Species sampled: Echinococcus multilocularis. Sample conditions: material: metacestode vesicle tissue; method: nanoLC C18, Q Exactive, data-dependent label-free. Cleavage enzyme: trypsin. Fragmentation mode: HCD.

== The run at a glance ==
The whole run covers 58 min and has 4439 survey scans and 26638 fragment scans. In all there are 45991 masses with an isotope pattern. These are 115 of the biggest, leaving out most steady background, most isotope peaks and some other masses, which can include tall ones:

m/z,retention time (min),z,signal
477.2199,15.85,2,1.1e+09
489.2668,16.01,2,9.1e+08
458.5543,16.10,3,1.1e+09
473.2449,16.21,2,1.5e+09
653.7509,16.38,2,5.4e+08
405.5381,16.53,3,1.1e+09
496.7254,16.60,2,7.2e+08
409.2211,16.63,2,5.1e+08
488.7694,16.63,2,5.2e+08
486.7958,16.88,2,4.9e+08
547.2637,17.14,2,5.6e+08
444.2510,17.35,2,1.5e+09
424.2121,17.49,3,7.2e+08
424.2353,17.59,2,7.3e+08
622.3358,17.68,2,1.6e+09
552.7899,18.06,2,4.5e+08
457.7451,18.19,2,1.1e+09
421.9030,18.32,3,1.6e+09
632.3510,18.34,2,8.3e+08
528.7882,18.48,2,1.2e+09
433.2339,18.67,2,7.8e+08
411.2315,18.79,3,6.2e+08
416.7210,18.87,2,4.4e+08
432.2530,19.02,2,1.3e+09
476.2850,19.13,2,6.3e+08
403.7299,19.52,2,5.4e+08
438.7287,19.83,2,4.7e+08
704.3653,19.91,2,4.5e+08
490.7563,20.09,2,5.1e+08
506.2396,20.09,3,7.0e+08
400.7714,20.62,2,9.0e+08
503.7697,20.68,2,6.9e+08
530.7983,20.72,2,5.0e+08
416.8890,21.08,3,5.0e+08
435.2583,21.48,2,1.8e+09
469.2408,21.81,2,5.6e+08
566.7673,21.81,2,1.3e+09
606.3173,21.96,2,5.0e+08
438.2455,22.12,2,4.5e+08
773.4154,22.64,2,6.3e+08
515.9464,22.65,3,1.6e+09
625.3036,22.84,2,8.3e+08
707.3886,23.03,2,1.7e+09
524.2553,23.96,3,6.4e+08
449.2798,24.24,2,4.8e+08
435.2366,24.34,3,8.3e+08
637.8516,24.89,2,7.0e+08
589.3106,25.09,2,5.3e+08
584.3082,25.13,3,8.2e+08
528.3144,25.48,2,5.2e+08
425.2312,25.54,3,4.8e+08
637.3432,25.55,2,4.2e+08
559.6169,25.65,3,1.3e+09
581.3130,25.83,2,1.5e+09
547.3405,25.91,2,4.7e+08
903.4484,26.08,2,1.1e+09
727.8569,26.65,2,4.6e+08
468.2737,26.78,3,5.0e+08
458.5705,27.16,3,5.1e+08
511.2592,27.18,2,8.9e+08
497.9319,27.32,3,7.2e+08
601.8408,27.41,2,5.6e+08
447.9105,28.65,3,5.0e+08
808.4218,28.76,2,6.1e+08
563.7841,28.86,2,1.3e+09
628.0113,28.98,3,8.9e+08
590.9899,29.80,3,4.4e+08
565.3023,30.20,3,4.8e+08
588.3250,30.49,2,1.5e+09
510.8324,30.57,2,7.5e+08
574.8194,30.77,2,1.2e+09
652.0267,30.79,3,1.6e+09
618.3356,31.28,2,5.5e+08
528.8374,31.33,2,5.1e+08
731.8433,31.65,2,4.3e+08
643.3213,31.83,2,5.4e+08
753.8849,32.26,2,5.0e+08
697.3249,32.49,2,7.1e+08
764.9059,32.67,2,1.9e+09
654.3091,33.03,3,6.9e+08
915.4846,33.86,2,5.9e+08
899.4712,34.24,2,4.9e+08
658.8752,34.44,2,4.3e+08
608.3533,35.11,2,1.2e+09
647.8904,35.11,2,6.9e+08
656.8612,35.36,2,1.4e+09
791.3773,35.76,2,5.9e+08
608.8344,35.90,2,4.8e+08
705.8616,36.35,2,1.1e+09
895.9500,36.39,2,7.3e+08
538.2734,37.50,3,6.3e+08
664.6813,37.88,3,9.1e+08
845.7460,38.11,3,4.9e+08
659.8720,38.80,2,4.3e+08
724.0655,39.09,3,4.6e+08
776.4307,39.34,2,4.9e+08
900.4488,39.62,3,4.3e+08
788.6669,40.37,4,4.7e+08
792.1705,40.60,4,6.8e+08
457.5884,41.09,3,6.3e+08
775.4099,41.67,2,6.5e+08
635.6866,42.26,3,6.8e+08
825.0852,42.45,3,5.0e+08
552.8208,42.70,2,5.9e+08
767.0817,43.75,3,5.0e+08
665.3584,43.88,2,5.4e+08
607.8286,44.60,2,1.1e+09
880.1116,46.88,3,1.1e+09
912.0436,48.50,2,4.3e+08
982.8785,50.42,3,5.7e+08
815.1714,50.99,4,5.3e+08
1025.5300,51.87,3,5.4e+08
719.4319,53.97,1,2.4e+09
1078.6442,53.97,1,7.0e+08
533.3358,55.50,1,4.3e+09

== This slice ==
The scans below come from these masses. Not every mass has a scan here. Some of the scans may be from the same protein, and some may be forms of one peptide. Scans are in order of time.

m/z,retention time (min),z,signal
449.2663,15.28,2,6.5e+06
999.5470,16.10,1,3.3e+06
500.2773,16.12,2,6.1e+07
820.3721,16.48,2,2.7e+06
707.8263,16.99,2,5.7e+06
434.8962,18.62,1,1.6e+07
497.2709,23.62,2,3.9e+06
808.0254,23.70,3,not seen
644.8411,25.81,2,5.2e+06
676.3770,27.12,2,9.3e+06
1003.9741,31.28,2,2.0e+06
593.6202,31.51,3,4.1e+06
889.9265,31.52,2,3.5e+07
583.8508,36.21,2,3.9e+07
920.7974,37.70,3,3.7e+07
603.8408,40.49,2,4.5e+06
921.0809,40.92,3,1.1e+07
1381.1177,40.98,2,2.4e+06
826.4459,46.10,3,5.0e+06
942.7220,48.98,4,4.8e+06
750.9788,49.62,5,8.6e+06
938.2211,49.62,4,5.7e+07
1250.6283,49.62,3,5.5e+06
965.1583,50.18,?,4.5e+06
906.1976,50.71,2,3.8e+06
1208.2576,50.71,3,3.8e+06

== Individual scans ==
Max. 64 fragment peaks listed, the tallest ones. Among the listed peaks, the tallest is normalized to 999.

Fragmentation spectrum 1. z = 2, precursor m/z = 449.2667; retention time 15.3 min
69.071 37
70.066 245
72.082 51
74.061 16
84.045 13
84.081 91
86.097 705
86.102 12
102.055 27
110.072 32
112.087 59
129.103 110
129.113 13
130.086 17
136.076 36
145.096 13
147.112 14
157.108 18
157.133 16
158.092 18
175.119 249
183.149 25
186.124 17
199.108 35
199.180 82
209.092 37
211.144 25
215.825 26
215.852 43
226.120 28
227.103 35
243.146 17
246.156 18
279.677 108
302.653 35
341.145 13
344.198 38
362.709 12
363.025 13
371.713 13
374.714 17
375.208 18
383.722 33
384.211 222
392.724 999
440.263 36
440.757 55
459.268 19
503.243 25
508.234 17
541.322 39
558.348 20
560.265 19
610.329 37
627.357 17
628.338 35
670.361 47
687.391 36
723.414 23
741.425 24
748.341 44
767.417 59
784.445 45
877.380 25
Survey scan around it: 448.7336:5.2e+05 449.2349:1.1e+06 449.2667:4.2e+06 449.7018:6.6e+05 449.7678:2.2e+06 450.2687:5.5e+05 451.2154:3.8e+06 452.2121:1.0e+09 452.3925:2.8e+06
What it could be:
1. KVPNGGGLR: possible, 55%
2. IPENIRR: unlikely, 15%
Source protein: Ubiquitin protein ligase BRE1 (EmuJ_000877000, A0A068Y8N8), if the peptide is right
What each peak is, assuming the first: y1 175.119; y5 459.268; y7 670.361; b7 610.329; b8 723.414; y1-H2O 157.108; y1-NH3 158.092; b2-NH3 211.144; parent-H2O 2+ 440.263; parent-NH3 2+ 440.757; P immonium 70.066; V immonium 72.082; K-NH3 immonium 84.081; L/I immonium 86.097; R-NH3 immonium 112.087; R immonium 129.113

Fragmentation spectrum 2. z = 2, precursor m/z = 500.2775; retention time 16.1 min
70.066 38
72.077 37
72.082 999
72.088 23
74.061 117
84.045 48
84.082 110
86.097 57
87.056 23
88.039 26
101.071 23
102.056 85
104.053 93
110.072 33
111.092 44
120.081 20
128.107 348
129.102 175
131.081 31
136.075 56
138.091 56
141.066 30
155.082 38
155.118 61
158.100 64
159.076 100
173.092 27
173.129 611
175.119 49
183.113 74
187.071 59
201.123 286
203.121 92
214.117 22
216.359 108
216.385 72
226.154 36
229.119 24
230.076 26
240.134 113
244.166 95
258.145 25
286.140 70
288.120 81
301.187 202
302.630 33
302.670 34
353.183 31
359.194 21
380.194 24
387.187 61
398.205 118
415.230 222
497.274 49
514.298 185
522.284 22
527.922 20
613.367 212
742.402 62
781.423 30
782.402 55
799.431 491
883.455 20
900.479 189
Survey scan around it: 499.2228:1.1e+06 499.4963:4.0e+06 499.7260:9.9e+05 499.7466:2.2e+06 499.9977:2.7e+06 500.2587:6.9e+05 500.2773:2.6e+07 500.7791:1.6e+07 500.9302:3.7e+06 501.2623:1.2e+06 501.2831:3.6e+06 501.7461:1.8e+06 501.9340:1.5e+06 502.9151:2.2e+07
What it could be:
1. VTGEVVNGPK: confident, 99%
Source protein: Acidic leucine-rich nuclear phosphoprotein 32-related protein (ANP32) (EmuJ_001104800, A0A068YM90)
What each peak is: y2 244.166; y3 301.187; y4 415.230; y5 514.298; y6 613.367; y8 799.431; y9 900.479; b2 201.123; b3 258.145; b4 387.187; y1-H2O 129.102; y2-H2O 226.154; y4-NH3 398.205; y5-NH3 497.274; y8-H2O 781.423; y8-NH3 782.402; y9-NH3 883.455; b2-H2O 183.113; b3-H2O 240.134; a2 173.129; a4 359.194; internal TG-CO 131.081; internal TG-H2O 141.066; internal GP 155.082; internal TG 159.076; internal GE 187.071; internal VN 214.117; internal EV 229.119; internal GEV 286.140; internal TGE 288.120; P immonium 70.066; V immonium 72.082; T immonium 74.061; E-H2O immonium 84.045; K-NH3 immonium 84.082; N immonium 87.056; E immonium 102.056

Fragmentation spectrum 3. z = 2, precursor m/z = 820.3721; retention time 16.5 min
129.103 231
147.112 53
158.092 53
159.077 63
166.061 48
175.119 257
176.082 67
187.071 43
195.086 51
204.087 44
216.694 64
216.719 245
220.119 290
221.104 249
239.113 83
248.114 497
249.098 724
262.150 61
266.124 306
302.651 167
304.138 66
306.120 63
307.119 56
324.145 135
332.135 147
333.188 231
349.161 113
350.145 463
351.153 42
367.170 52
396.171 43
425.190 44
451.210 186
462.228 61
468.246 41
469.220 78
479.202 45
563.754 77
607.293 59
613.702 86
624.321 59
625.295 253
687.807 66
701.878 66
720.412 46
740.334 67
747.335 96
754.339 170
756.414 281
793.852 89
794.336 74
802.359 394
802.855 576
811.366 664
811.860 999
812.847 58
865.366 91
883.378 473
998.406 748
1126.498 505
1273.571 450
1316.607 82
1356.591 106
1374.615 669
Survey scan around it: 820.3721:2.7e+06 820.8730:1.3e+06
What it could be:
1. QHTFKDEEYEASR: confident, 99%
Source protein: Expressed conserved protein (EmuJ_000085500, A0A087VXT6)
What each peak is: y1 175.119; y2 262.150; y3 333.188; y4 462.228; y5 625.295; y6 754.339; y7 883.378; y8 998.406; y9 1126.498; y9 2+ 563.754; y10 1273.571; y11 1374.615; y11 2+ 687.807; b2 266.124; b3 367.170; y1-NH3 158.092; y7-H2O 865.366; y11-H2O 1356.591; y12-H2O 2+ 747.335; b2-H2O 248.114; b2-NH3 249.098; b3-H2O 349.161; b3-NH3 350.145; b5-H2O 624.321; b6-NH3 740.334; parent-H2O 2+ 811.366; parent-NH3 2+ 811.860; internal AS 159.077; internal HT-H2O 221.104; internal HT 239.113

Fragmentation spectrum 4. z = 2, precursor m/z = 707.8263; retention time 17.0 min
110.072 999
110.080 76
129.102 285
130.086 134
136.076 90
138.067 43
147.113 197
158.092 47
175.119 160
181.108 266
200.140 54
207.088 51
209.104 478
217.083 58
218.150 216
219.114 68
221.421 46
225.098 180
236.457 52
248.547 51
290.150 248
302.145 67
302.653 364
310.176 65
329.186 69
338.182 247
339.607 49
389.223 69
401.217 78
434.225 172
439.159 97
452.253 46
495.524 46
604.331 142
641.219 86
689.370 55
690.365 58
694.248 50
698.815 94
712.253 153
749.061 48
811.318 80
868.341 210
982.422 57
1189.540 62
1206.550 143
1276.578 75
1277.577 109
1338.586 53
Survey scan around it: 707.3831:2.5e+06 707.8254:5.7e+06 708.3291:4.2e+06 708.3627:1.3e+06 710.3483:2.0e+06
What it could be:
1. HADDSDAVGISEAK: confident, 99%
Source protein: Acidic leucine-rich nuclear phosphoprotein 32-related protein (ANP32) (EmuJ_001104800, A0A068YM90)
What each peak is: y1 147.113; y2 218.150; y4 434.225; y6 604.331; y12 1206.550; y13 1277.577; b2 209.104; b4 439.159; b6 641.219; b7 712.253; b8 811.318; b9 868.341; y1-H2O 129.102; y1-NH3 130.086; y2-H2O 200.140; y3-H2O 329.186; b7-H2O 694.248; a2 181.108; parent-H2O 2+ 698.815; internal SE 217.083; H immonium 110.072

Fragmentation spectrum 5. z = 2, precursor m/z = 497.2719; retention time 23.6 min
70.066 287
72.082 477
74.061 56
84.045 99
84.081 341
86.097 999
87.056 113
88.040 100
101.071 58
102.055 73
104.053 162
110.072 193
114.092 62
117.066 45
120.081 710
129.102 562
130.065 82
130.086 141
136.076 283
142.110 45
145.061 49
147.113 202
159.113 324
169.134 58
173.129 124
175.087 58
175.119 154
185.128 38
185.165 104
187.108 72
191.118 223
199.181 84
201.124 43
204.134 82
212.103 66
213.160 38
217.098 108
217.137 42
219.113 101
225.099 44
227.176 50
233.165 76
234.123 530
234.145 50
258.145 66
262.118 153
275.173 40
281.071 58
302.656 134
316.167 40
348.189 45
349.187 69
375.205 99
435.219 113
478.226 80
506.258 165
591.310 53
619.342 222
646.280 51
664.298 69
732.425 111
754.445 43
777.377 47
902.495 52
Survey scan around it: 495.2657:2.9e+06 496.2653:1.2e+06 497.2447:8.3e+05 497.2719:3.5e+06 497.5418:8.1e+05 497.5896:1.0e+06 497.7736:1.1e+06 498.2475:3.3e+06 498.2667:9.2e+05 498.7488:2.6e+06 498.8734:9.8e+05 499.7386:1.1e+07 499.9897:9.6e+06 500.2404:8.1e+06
What it could be:
1. NFILASNSK: confident, 99%
Source protein: Expressed conserved protein (EmuJ_000085500, A0A087VXT6)
What each peak is: y1 147.113; y2 234.145; y3 348.189; y4 435.219; y5 506.258; y6 619.342; y7 732.425; b2 262.118; b3 375.205; y1-H2O 129.102; y1-NH3 130.086; a1 87.056; a2 234.123; K-NH3 immonium 84.081; L/I immonium 86.097; F immonium 120.081

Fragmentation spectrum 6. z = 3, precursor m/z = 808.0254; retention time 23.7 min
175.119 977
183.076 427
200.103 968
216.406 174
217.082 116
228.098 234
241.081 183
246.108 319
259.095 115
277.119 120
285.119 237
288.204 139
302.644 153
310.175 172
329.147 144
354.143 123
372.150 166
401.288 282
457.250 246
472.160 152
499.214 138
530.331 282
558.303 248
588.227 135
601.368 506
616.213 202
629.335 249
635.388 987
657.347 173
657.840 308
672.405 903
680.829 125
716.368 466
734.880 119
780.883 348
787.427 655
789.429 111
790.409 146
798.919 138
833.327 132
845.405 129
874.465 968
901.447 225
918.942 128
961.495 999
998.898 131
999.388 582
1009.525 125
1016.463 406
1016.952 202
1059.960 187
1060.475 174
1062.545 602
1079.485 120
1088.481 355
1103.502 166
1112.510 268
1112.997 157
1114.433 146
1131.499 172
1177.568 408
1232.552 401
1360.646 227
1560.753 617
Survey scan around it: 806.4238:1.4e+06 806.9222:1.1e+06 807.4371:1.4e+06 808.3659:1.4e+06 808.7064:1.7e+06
What it could be:
1. SGTGSSC[Carbamidomethyl]SHPSAQDTSSDAAELIR at M+1: confident, 99%
Source protein: Expressed conserved protein (EmuJ_000085500, A0A087VXT6)
What each peak is: y1 175.119; y2 288.204; y3 401.288; y4 530.331; y5 601.368; y6 672.405; y7 787.427; y8 874.465; y9 961.495; y10 1062.545; y11 1177.568; y15 1560.753; y15 2+ 780.883; y19 2+ 1016.463; y21 2+ 1088.481; b3 246.108; y21-H2O 2+ 1079.485; b3-H2O 228.098; b4-H2O 285.119; b5-H2O 372.150; internal AQ 200.103; internal DT 217.082; internal SC[Carbamidomethyl]SH 472.160; internal PSAQD 499.214

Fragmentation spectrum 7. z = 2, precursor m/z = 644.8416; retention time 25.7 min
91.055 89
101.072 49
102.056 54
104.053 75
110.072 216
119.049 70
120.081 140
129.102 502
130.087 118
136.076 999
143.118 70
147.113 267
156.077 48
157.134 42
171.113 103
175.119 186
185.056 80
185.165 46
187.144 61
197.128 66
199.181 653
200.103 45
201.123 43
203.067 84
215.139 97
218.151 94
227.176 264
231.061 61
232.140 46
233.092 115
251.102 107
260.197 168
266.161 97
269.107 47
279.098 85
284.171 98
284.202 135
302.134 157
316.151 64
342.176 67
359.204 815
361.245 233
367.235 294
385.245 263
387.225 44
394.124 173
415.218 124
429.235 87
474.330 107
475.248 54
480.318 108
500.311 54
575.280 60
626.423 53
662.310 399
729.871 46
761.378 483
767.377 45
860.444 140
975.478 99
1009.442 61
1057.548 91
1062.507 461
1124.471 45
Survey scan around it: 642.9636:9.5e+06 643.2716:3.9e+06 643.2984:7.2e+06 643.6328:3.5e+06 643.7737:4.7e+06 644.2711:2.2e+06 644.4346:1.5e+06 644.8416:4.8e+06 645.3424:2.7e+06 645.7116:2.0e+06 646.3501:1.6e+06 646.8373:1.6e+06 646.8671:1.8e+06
What it could be:
1. LLSDVVSTDPSR: confident, 99%
Source protein: Expressed conserved protein (EmuJ_000085500, A0A087VXT6)
What each peak is: y1 175.119; y3 359.204; y5 575.280; y6 662.310; y7 761.378; y8 860.444; y9 975.478; y10 1062.507; b2 227.176; b4 429.235; y3-NH3 342.176; a2 199.181; internal SDV 302.134; internal LSD 316.151; internal VVST 387.225; internal LSDV 415.218

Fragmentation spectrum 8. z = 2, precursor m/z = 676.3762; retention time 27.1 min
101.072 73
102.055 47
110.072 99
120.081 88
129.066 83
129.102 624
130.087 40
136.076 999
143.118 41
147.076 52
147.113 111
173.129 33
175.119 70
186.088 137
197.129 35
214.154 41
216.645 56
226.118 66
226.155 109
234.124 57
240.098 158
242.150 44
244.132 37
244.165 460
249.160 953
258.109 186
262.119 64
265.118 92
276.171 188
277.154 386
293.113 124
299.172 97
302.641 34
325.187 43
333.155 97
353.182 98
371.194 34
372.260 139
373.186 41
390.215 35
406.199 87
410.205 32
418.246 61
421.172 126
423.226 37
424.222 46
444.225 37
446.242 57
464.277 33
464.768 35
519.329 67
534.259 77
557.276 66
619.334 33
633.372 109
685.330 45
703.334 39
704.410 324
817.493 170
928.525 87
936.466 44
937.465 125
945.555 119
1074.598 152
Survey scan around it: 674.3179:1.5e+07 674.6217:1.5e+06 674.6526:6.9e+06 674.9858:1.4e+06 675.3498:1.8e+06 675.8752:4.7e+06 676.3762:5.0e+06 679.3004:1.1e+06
What it could be: unassigned

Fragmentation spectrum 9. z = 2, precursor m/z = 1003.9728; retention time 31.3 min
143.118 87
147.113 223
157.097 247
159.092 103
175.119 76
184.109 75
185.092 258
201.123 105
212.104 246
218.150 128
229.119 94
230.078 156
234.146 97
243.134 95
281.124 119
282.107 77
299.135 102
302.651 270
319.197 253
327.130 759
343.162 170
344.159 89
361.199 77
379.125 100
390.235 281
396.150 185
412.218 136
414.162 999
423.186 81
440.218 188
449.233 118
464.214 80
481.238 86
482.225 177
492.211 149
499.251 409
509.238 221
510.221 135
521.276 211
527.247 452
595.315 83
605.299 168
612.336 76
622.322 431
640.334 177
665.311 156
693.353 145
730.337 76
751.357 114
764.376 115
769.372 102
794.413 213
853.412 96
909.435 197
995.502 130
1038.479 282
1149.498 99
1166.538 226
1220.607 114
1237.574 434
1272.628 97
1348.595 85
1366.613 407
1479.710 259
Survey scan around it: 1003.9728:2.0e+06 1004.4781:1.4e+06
What it could be:
1. SPNDLLEAQEDTATMATAK at M+1: confident, 99%
Source protein: Expressed conserved protein (EmuJ_000085500, A0A087VXT6)
What each peak is: y1 147.113; y2 218.150; y3 319.197; y4 390.235; y5 521.276; y6 622.322; y7 693.353; y8 794.413; y9 909.435; y10 1038.479; y11 1166.538; y12 1237.574; y13 1366.613; y14 1479.710; b2 185.092; b3 299.135; b4 414.162; b5 527.247; b6 640.334; b7 769.372; y2-NH3 201.123; y6-NH3 605.299; y13-H2O 1348.595; b3-H2O 281.124; b3-NH3 282.107; b4-H2O 396.150; b5-H2O 509.238; b5-NH3 510.221; b7-H2O 751.357; a2 157.097; a5 499.251; a6 612.336; internal PN-CO 184.109; internal PN 212.104; internal DL 229.119; internal ND 230.078; internal LE 243.134; internal PND 327.130; internal NDL 343.162; internal PNDL 440.218

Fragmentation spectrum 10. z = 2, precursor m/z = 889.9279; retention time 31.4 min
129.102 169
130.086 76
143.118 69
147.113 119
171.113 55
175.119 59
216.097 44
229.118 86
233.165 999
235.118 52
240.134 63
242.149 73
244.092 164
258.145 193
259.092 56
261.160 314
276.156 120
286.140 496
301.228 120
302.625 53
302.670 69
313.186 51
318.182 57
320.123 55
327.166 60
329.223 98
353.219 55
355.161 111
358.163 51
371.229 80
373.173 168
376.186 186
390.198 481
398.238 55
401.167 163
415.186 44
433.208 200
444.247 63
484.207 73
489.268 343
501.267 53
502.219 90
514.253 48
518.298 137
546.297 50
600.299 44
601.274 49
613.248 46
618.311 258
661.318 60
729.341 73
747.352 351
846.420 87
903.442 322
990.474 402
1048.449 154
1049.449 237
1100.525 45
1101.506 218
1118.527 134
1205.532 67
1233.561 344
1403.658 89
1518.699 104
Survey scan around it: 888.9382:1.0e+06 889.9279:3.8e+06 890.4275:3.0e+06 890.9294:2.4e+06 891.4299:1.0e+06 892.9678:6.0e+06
What it could be:
1. FLDGLDQSGVEEVNEK: confident, 99%
Source protein: Acidic leucine-rich nuclear phosphoprotein 32-related protein (ANP32) (EmuJ_001104800, A0A068YM90)
What each peak is: y1 147.113; y2 276.156; y3 390.198; y4 489.268; y5 618.311; y6 747.352; y7 846.420; y8 903.442; y9 990.474; y10 1118.527; y11 1233.561; y13 1403.658; y14 1518.699; b2 261.160; b3 376.186; b4 433.208; b5 546.297; b6 661.318; y1-H2O 129.102; y1-NH3 130.086; y2-H2O 258.145; y3-NH3 373.173; y5-H2O 600.299; y6-H2O 729.341; y10-H2O 1100.525; y10-NH3 1101.506; a2 233.165; a5 518.298; internal GL-CO 143.118; internal GL 171.113; internal QS 216.097; internal LD 229.118; internal DQ 244.092; internal EE 259.092; internal LDG 286.140; internal VEE 358.163; internal DGLD 401.167; internal GVEE 415.186

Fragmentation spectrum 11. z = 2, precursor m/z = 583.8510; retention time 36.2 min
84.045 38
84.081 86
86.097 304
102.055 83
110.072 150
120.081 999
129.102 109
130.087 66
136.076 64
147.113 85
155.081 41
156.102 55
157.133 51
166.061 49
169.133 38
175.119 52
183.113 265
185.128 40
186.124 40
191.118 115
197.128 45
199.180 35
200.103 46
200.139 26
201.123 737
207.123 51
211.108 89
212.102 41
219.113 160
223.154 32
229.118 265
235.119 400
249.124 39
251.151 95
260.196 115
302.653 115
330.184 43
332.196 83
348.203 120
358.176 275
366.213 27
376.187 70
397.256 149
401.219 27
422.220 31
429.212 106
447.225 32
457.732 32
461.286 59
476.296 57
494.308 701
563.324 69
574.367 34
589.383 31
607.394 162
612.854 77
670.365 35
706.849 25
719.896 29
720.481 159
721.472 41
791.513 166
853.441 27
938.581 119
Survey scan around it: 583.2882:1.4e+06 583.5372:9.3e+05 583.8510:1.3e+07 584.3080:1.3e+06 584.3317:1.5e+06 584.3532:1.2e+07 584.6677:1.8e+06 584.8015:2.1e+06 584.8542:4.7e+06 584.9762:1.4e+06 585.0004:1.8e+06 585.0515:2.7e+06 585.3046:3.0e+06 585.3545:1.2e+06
What it could be:
1. EVFALLPHLK: confident, 99%
Source protein: Acidic leucine-rich nuclear phosphoprotein 32-related protein (ANP32) (EmuJ_001104800, A0A068YM90)
What each peak is: y1 147.113; y2 260.196; y3 397.256; y4 494.308; y5 607.394; y6 720.481; y7 791.513; y8 938.581; b2 229.118; b3 376.187; b4 447.225; y1-H2O 129.102; y1-NH3 130.087; y4-H2O 476.296; y8-NH3 2+ 461.286; b2-H2O 211.108; b3-H2O 358.176; b4-H2O 429.212; a1 102.055; a2 201.123; internal AL-CO 157.133; internal AL 185.128; internal FA-CO 191.118; internal PH-CO 207.123; internal FA 219.113; internal HL-CO 223.154; internal PH 235.119; internal HL 251.151; internal FAL 332.196; internal LPH 348.203; E-H2O immonium 84.045; K-NH3 immonium 84.081; L/I immonium 86.097; H immonium 110.072; F immonium 120.081

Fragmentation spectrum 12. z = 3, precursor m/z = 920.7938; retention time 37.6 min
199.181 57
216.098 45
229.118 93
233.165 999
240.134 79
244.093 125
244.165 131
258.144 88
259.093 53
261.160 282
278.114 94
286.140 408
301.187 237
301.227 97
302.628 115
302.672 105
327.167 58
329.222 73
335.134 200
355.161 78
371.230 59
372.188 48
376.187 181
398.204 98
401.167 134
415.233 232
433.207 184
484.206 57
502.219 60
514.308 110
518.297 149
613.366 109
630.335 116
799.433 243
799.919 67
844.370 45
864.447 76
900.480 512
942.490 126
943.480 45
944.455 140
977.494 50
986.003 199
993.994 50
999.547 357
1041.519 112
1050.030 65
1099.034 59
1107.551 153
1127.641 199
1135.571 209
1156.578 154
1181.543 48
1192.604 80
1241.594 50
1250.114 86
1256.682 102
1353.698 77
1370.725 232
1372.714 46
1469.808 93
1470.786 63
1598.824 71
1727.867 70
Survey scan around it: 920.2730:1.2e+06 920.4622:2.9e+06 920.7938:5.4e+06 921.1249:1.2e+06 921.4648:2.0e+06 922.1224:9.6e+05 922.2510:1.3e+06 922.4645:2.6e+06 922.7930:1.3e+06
What it could be:
1. FLDGLDQSGVEEVNEKVTGEVVNGPK at M+1: confident, 99%
Source protein: Acidic leucine-rich nuclear phosphoprotein 32-related protein (ANP32) (EmuJ_001104800, A0A068YM90)
What each peak is: y2 244.165; y3 301.187; y4 415.233; y6 613.366; y8 799.433; y9 900.480; y10 999.547; y11 1127.641; y12 1256.682; y13 1370.725; y14 1469.808; y15 1598.824; y15 2+ 799.919; y16 1727.867; y16 2+ 864.447; y18 2+ 942.490; y19 2+ 986.003; y20 2+ 1050.030; y21 2+ 1107.551; y23 2+ 1192.604; y24 2+ 1250.114; b2 261.160; b3 376.187; b4 433.207; y4-NH3 398.204; y13-NH3 1353.698; y19-NH3 2+ 977.494; y20-NH3 2+ 1041.519; y21-NH3 2+ 1099.034; y24-NH3 2+ 1241.594; a2 233.165; internal QS 216.098; internal LD 229.118; internal EK-H2O 240.134; internal DQ 244.093; internal EK 258.144; internal EE 259.093; internal LDG 286.140; internal NEK 372.188; internal DGLD 401.167

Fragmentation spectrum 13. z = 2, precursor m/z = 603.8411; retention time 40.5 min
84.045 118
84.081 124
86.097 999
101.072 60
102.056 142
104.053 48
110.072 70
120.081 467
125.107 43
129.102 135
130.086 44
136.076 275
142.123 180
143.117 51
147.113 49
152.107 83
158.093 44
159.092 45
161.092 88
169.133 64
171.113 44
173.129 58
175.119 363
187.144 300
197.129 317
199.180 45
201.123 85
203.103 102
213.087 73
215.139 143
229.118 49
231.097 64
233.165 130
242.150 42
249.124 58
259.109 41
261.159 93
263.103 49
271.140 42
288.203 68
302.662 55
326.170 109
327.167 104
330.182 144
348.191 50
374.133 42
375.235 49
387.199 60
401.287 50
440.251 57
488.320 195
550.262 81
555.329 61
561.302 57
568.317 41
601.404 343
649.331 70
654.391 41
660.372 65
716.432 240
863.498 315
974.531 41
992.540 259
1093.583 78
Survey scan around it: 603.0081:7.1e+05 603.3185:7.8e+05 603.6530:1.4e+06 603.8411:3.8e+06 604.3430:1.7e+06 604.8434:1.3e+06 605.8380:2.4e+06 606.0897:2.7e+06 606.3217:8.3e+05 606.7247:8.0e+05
What it could be:
1. LTEFDLSLLR: confident, 99%
Source protein: Expressed conserved protein (EmuJ_000085500, A0A087VXT6)
What each peak is: y1 175.119; y2 288.203; y3 401.287; y4 488.320; y5 601.404; y6 716.432; y7 863.498; y8 992.540; y9 1093.583; b2 215.139; y1-NH3 158.093; y8-H2O 974.531; b2-H2O 197.129; b3-H2O 326.170; a2 187.144; internal LS-CO 173.129; internal LS 201.123; internal TE-CO 203.103; internal TE-H2O 213.087; internal DL 229.118; internal TE 231.097; internal FD 263.103; E-H2O immonium 84.045; L/I immonium 86.097; E immonium 102.056; F immonium 120.081

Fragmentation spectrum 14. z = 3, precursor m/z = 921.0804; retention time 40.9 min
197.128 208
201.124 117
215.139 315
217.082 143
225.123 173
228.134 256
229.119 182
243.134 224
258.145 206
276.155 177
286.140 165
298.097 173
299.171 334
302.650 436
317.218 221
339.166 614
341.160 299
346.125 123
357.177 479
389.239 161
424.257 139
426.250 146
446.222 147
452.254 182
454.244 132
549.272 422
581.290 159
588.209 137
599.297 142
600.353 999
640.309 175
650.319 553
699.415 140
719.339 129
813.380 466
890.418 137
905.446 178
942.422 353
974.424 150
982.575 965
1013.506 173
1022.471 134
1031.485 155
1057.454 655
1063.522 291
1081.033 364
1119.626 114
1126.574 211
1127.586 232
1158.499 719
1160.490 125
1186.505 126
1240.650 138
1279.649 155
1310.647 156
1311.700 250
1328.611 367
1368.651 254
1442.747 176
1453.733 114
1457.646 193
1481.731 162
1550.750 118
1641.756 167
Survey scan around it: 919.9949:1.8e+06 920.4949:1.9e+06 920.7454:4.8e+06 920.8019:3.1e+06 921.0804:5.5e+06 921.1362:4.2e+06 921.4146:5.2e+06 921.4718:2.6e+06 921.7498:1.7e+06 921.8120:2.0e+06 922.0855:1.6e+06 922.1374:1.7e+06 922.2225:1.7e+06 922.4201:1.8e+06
What it could be:
1. ELNLEGC[Carbamidomethyl]SATEVEGLTDEYTC[Carbamidomethyl]LEK at M+1: confident, 99%
Source protein: Acidic leucine-rich nuclear phosphoprotein 32-related protein (ANP32) (EmuJ_001104800, A0A068YM90)
What each peak is: y2 276.155; y3 389.239; y4 549.272; y5 650.319; y6 813.380; y7 942.422; y8 1057.454; y9 1158.499; y11 1328.611; y12 1457.646; b2 243.134; b3 357.177; b5 599.297; b9 974.424; y2-H2O 258.145; b2-H2O 225.123; b3-H2O 339.166; b4-H2O 452.254; b5-H2O 581.290; b11-H2O 1186.505; a2 215.139; internal EV-CO 201.124; internal TD 217.082; internal LN 228.134; internal EV 229.119; internal VEG 286.140; internal TDE 346.125

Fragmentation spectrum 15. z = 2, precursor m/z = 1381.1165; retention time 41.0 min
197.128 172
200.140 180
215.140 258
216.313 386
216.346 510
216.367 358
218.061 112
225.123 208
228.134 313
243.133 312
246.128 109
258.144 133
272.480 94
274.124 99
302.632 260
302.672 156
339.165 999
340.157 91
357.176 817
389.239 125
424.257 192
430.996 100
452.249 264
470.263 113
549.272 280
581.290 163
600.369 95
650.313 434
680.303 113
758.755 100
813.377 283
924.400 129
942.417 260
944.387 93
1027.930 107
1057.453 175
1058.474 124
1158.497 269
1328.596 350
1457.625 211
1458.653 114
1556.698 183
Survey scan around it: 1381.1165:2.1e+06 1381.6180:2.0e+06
What it could be:
1. ELNLEGC[Carbamidomethyl]SATEVEGLTDEYTC[Carbamidomethyl]LEK at M+1: confident, 99%
Source protein: Acidic leucine-rich nuclear phosphoprotein 32-related protein (ANP32) (EmuJ_001104800, A0A068YM90)
What each peak is: y3 389.239; y4 549.272; y5 650.313; y6 813.377; y7 942.417; y8 1057.453; y9 1158.497; y11 1328.596; y12 1457.625; y13 1556.698; b2 243.133; b3 357.176; b4 470.263; y2-H2O 258.144; y7-H2O 924.400; b2-H2O 225.123; b3-H2O 339.165; b4-H2O 452.249; b5-H2O 581.290; a2 215.140; internal LN-CO 200.140; internal GC[Carbamidomethyl] 218.061; internal LN 228.134

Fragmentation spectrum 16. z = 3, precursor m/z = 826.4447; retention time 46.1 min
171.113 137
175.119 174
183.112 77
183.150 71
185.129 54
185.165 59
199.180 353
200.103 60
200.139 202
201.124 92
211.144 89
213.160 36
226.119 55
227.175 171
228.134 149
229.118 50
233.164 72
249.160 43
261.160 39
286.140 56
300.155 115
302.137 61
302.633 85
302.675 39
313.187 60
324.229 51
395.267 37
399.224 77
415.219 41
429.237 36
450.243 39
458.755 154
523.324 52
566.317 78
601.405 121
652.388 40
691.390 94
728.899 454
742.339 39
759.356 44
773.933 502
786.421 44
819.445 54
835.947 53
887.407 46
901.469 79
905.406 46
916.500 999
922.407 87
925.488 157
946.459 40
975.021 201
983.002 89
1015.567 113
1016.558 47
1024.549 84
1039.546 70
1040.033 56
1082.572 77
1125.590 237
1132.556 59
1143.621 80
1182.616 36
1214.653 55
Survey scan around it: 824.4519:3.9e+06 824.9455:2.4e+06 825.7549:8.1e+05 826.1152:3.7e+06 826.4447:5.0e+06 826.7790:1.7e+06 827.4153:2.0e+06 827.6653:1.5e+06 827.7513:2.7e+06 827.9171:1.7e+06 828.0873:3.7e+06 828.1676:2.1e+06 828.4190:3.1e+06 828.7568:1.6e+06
What it could be:
1. LLSDVVSTDPSRLTEFDLSLLR at M+1: probable, 90%
Source protein: Expressed conserved protein (EmuJ_000085500, A0A087VXT6)
What each peak is: y1 175.119; y5 601.405; y13 2+ 773.933; y16 2+ 925.488; y17 2+ 975.021; y18 2+ 1024.549; y20 2+ 1125.590; b2 227.175; b4 429.237; a2 199.180; internal SDV 302.137; internal LSDV 415.219

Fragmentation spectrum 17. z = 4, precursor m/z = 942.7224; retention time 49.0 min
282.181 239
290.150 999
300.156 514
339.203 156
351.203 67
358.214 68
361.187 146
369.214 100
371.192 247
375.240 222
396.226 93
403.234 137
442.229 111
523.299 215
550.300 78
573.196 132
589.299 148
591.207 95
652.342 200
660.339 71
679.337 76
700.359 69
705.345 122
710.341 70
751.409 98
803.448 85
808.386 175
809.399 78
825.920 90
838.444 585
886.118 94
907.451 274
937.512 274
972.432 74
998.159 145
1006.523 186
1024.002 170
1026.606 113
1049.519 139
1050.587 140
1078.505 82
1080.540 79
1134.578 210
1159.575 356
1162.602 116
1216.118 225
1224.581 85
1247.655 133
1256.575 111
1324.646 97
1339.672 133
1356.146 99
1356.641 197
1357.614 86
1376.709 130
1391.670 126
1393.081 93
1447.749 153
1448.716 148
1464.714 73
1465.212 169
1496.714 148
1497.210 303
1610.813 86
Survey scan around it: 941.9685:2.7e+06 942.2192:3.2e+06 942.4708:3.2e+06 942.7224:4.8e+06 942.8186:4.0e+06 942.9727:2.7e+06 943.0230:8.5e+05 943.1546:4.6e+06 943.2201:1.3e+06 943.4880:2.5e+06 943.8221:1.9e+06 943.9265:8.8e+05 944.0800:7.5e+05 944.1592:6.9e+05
What it could be:
1. FAAIADLAPLASLENLSHLEM[Oxidation]SDC[Carbamidomethyl]ELVSVEGYRK at M+3: probable, 85%
2. FAAIADLAPLASLEN[Deamidated]LSHLEM[Oxidation]SDC[Carbamidomethyl]ELVSVEGYRK at M+2: unlikely, 5%
Source protein: Acidic leucine-rich nuclear phosphoprotein 32-related protein (ANP32) (EmuJ_001104800, A0A068YM90)
What each peak is, assuming the first: y4 523.299; y5 652.342; y6 751.409; y7 838.444; y8 937.512; y9 1050.587; y11 1339.672; y23 2+ 1356.146; y24 2+ 1391.670; y26 2+ 1496.714; y26 3+ 998.159; b3 290.150; b4 403.234; b6 589.299; y10-NH3 1162.602; a4 375.240; internal LAP 282.181; internal IAD 300.156; internal PLAS 369.214; internal AIAD 371.192; y23 2+ isotope 1356.641; y26 2+ isotope 1497.210

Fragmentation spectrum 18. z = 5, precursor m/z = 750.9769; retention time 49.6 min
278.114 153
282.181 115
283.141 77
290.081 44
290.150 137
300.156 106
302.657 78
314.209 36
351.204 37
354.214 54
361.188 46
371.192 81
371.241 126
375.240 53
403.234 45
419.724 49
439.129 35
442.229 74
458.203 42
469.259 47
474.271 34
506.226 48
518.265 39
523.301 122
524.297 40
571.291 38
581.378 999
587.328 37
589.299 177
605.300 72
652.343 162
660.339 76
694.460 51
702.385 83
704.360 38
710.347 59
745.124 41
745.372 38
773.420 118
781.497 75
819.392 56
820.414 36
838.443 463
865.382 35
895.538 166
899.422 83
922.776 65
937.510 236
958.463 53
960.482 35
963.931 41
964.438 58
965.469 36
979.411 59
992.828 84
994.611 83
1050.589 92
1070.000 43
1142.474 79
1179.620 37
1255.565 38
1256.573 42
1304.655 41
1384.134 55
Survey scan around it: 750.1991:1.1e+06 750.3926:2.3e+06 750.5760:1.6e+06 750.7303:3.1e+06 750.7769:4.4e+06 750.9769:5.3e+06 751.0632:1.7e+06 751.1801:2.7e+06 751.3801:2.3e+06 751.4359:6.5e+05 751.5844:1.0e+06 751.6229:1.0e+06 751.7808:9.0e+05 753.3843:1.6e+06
What it could be:
1. FAAIADLAPLASLENLSHLEMSDC[Carbamidomethyl]ELVSVEGYRK at M+2: possible, 60%
2. FAAIADLAPLASLEN[Deamidated]LSHLEMSDC[Carbamidomethyl]ELVSVEGYRK at M+1: unlikely, 30%
Source protein: Acidic leucine-rich nuclear phosphoprotein 32-related protein (ANP32) (EmuJ_001104800, A0A068YM90)
What each peak is, assuming the first: y4 523.301; y5 652.343; y7 838.443; y7 2+ 419.724; y8 937.510; y8 2+ 469.259; y9 1050.589; y18 2+ 1070.000; y24 3+ 922.776; y25 3+ 960.482; y26 3+ 992.828; b3 290.150; b4 403.234; b5 474.271; b6 589.299; b7 702.385; b8 773.420; b6-H2O 571.291; a4 375.240; internal LAP 282.181; internal IAD 300.156; internal AIAD 371.192

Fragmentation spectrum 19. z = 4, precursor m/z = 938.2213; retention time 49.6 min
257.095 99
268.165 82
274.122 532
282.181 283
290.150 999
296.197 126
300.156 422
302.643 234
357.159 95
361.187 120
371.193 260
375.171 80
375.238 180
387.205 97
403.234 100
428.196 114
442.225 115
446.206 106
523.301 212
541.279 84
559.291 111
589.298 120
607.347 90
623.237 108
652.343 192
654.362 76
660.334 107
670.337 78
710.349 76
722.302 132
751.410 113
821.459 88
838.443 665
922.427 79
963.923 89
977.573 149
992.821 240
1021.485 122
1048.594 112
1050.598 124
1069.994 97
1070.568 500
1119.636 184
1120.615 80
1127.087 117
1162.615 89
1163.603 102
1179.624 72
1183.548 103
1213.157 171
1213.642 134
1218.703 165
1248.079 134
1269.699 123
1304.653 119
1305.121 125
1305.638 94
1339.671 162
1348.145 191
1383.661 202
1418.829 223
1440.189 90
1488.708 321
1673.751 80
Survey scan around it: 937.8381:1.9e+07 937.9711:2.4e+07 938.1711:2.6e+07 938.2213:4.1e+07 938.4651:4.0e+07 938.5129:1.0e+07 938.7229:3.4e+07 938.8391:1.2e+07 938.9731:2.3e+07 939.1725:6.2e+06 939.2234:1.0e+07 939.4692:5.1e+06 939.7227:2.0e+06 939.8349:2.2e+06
What it could be:
1. FAAIADLAPLASLENLSHLEMSDC[Carbamidomethyl]ELVSVEGYRK at M+1: confident, 98%
Source protein: Acidic leucine-rich nuclear phosphoprotein 32-related protein (ANP32) (EmuJ_001104800, A0A068YM90)
What each peak is: y4 523.301; y5 652.343; y6 751.410; y7 838.443; y9 1050.598; y10 1179.624; y11 1339.671; y11 2+ 670.337; y18 2+ 1069.994; y20 2+ 1183.548; y21 2+ 1248.079; y23 2+ 1348.145; y24 2+ 1383.661; y25 2+ 1440.189; y26 2+ 1488.708; y26 3+ 992.821; b3 290.150; b4 403.234; b6 589.298; y10-NH3 1162.615; a4 375.238; internal LAP 282.181; internal IAD 300.156; internal AIAD 371.193

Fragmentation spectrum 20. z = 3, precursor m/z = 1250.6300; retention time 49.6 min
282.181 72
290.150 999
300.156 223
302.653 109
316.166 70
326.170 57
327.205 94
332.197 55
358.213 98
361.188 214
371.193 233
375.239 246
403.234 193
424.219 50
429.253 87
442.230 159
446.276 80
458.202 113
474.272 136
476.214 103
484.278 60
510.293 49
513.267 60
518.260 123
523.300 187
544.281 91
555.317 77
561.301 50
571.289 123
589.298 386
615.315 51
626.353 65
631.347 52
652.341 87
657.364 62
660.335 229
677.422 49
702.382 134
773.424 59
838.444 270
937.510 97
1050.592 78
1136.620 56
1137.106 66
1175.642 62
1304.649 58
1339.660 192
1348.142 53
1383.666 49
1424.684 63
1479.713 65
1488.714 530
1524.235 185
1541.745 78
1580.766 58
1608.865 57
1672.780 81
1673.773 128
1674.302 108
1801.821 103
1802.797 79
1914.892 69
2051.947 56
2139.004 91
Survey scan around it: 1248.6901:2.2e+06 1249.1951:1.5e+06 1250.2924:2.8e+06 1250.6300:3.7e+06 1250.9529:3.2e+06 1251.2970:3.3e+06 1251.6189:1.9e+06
What it could be:
1. FAAIADLAPLASLENLSHLEMSDC[Carbamidomethyl]ELVSVEGYRK at M+1: confident, 99%
Source protein: Acidic leucine-rich nuclear phosphoprotein 32-related protein (ANP32) (EmuJ_001104800, A0A068YM90)
What each peak is: y4 523.300; y5 652.341; y7 838.444; y8 937.510; y9 1050.592; y11 1339.660; y13 1541.745; y14 1672.780; y15 1801.821; y16 1914.892; y17 2051.947; y18 2139.004; y23 2+ 1348.142; y24 2+ 1383.666; y26 2+ 1488.714; y27 2+ 1524.235; y28 2+ 1580.766; b3 290.150; b4 403.234; b5 474.272; b6 589.298; b7 702.382; b8 773.424; y26-H2O 2+ 1479.713; b6-H2O 571.289; a4 375.239; a5 446.276; a6 561.301; internal LAP 282.181; internal IAD 300.156; internal AAIA 327.205; internal AIAD 371.193; y14 isotope 1673.773

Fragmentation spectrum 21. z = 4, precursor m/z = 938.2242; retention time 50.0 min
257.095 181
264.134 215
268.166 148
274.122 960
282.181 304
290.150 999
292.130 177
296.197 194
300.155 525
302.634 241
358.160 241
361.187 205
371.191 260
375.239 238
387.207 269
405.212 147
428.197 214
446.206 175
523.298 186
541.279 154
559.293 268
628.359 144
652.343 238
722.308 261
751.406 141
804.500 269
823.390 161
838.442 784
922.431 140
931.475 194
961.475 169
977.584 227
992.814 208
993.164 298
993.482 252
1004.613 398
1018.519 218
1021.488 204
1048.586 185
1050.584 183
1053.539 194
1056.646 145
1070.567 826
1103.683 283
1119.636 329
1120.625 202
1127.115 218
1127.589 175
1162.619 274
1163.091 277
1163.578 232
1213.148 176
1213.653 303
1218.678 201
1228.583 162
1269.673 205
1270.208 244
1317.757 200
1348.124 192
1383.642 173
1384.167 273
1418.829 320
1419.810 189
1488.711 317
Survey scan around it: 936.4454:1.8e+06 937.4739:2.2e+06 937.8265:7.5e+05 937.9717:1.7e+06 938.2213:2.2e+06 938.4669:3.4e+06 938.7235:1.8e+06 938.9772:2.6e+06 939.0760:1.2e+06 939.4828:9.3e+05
What it could be:
1. FAAIADLAPLASLENLSHLEMSDC[Carbamidomethyl]ELVSVEGYRK at M+1: probable, 90%
Source protein: Acidic leucine-rich nuclear phosphoprotein 32-related protein (ANP32) (EmuJ_001104800, A0A068YM90)
What each peak is: y4 523.298; y5 652.343; y6 751.406; y7 838.442; y9 1050.584; y23 2+ 1348.124; y24 2+ 1383.642; y26 2+ 1488.711; y26 3+ 992.814; b3 290.150; y10-NH3 1162.619; internal LAP 282.181; internal IAD 300.155; internal AIAD 371.191

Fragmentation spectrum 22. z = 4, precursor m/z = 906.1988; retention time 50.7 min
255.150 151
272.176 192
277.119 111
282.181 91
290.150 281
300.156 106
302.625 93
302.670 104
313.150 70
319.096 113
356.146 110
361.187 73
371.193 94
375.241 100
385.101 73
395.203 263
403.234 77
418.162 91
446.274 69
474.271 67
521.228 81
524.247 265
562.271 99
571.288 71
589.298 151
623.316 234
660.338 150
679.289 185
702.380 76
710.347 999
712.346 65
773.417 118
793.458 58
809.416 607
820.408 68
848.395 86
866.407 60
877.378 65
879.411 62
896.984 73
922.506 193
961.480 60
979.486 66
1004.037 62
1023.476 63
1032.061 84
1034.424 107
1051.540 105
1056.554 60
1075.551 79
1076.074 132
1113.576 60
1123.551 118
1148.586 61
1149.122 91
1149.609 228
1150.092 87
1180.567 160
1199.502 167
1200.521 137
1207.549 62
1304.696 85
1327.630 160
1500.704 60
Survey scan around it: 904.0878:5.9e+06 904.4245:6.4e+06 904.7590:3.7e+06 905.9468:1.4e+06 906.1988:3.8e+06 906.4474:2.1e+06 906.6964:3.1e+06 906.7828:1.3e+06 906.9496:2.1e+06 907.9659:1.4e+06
What it could be:
1. FAAIADLAPLASLENLSHLEMSDC[Carbamidomethyl]ELVSVEGYR at M+1: probable, 85%
Source protein: Acidic leucine-rich nuclear phosphoprotein 32-related protein (ANP32) (EmuJ_001104800, A0A068YM90)
What each peak is: y3 395.203; y4 524.247; y5 623.316; y6 710.347; y7 809.416; y8 922.506; y9 1051.540; b3 290.150; b4 403.234; b5 474.271; b6 589.298; b7 702.380; b8 773.417; b6-H2O 571.288; a4 375.241; a5 446.274; internal LAP 282.181; internal IAD 300.156; internal AIAD 371.193

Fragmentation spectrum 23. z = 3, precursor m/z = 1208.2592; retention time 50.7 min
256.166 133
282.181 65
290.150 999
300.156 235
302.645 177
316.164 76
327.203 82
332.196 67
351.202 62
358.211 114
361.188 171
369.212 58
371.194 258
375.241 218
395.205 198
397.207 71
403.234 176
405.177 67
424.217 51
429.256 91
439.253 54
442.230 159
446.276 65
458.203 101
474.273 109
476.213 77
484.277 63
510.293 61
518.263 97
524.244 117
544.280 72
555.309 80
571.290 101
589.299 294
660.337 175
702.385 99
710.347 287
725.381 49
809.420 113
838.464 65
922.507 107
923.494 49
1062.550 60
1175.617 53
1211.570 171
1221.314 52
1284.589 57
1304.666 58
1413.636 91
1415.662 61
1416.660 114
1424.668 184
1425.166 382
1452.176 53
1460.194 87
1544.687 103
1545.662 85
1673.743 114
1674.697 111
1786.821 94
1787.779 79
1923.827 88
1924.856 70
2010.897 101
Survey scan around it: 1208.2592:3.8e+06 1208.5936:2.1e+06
What it could be:
1. FAAIADLAPLASLENLSHLEMSDC[Carbamidomethyl]ELVSVEGYR at M+2: possible, 60%
2. FAAIADLAPLASLEN[Deamidated]LSHLEMSDC[Carbamidomethyl]ELVSVEGYR at M+1: unlikely, 35%
Source protein: Acidic leucine-rich nuclear phosphoprotein 32-related protein (ANP32) (EmuJ_001104800, A0A068YM90)
What each peak is, assuming the first: y3 395.205; y4 524.244; y6 710.347; y7 809.420; y8 922.507; y10 1211.570; y12 1413.636; y13 1544.687; y14 1673.743; y15 1786.821; y16 1923.827; y17 2010.897; y25 2+ 1424.668; y26 2+ 1460.194; b3 290.150; b4 403.234; b5 474.273; b6 589.299; b7 702.385; y25-H2O 2+ 1415.662; b6-H2O 571.290; a4 375.241; a5 446.276; internal AAI 256.166; internal LAP 282.181; internal IAD 300.156; internal AAIA 327.203; internal PLAS 369.212; internal AIAD 371.194; internal DLAP 397.207; y25 2+ isotope 1425.166

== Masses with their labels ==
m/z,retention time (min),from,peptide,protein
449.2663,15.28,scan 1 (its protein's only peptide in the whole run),KVPNGGGLR (uncertain),"Ubiquitin protein ligase BRE1 (A0A068Y8N8), if the peptide is right (rests on one peptide)"
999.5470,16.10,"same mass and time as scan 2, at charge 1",VTGEVVNGPK,Acidic leucine-rich nuclear phosphoprotein 32-related protein (ANP32) (A0A068YM90)
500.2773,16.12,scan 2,VTGEVVNGPK,Acidic leucine-rich nuclear phosphoprotein 32-related protein (ANP32) (A0A068YM90)
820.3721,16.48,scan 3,QHTFKDEEYEASR,Expressed conserved protein (A0A087VXT6)
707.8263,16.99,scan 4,HADDSDAVGISEAK,Acidic leucine-rich nuclear phosphoprotein 32-related protein (ANP32) (A0A068YM90)
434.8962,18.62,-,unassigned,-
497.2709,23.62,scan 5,NFILASNSK,Expressed conserved protein (A0A087VXT6)
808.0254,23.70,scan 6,SGTGSSC[Carbamidomethyl]SHPSAQDTSSDAAELIR at M+1,Expressed conserved protein (A0A087VXT6)
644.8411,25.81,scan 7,LLSDVVSTDPSR,Expressed conserved protein (A0A087VXT6)
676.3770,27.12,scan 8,unassigned,-
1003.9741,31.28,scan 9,SPNDLLEAQEDTATMATAK at M+1,Expressed conserved protein (A0A087VXT6)
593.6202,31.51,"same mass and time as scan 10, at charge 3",FLDGLDQSGVEEVNEK,Acidic leucine-rich nuclear phosphoprotein 32-related protein (ANP32) (A0A068YM90)
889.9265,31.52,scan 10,FLDGLDQSGVEEVNEK,Acidic leucine-rich nuclear phosphoprotein 32-related protein (ANP32) (A0A068YM90)
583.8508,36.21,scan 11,EVFALLPHLK,Acidic leucine-rich nuclear phosphoprotein 32-related protein (ANP32) (A0A068YM90)
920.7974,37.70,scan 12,FLDGLDQSGVEEVNEKVTGEVVNGPK at M+1,Acidic leucine-rich nuclear phosphoprotein 32-related protein (ANP32) (A0A068YM90)
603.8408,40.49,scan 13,LTEFDLSLLR,Expressed conserved protein (A0A087VXT6)
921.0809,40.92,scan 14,ELNLEGC[Carbamidomethyl]SATEVEGLTDEYTC[Carbamidomethyl]LEK at M+1,Acidic leucine-rich nuclear phosphoprotein 32-related protein (ANP32) (A0A068YM90)
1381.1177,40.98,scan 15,ELNLEGC[Carbamidomethyl]SATEVEGLTDEYTC[Carbamidomethyl]LEK at M+1,Acidic leucine-rich nuclear phosphoprotein 32-related protein (ANP32) (A0A068YM90)
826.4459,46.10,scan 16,LLSDVVSTDPSRLTEFDLSLLR at M+1,Expressed conserved protein (A0A087VXT6)
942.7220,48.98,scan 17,FAAIADLAPLASLENLSHLEM[Oxidation]SDC[Carbamidomethyl]ELVSVEGYRK at M+3,Acidic leucine-rich nuclear phosphoprotein 32-related protein (ANP32) (A0A068YM90)
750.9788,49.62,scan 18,FAAIADLAPLASLENLSHLEMSDC[Carbamidomethyl]ELVSVEGYRK at M+2 (uncertain),Acidic leucine-rich nuclear phosphoprotein 32-related protein (ANP32) (A0A068YM90)
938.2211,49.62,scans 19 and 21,FAAIADLAPLASLENLSHLEMSDC[Carbamidomethyl]ELVSVEGYRK at M+1,Acidic leucine-rich nuclear phosphoprotein 32-related protein (ANP32) (A0A068YM90)
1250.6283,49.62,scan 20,FAAIADLAPLASLENLSHLEMSDC[Carbamidomethyl]ELVSVEGYRK at M+1,Acidic leucine-rich nuclear phosphoprotein 32-related protein (ANP32) (A0A068YM90)
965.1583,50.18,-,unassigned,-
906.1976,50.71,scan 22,FAAIADLAPLASLENLSHLEMSDC[Carbamidomethyl]ELVSVEGYR at M+1,Acidic leucine-rich nuclear phosphoprotein 32-related protein (ANP32) (A0A068YM90)
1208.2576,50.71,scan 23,FAAIADLAPLASLENLSHLEMSDC[Carbamidomethyl]ELVSVEGYR at M+2 (uncertain),Acidic leucine-rich nuclear phosphoprotein 32-related protein (ANP32) (A0A068YM90)

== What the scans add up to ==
- Scans 2, 4, 10, 11, 12, 14, 15, 17, 18, 19, 20, 21, 22 and 23: 8 peptides of Acidic leucine-rich nuclear phosphoprotein 32-related protein (ANP32) (EmuJ_001104800, A0A068YM90). These scans cover residues 45-68, 121-190 and 294-307 of its 314 residues.
- Scans 3, 5, 6, 7, 9, 13 and 16: 7 peptides of Expressed conserved protein (EmuJ_000085500, A0A087VXT6). These scans cover residues 153-161, 228-251, 277-295 and 307-341 of its 400 residues.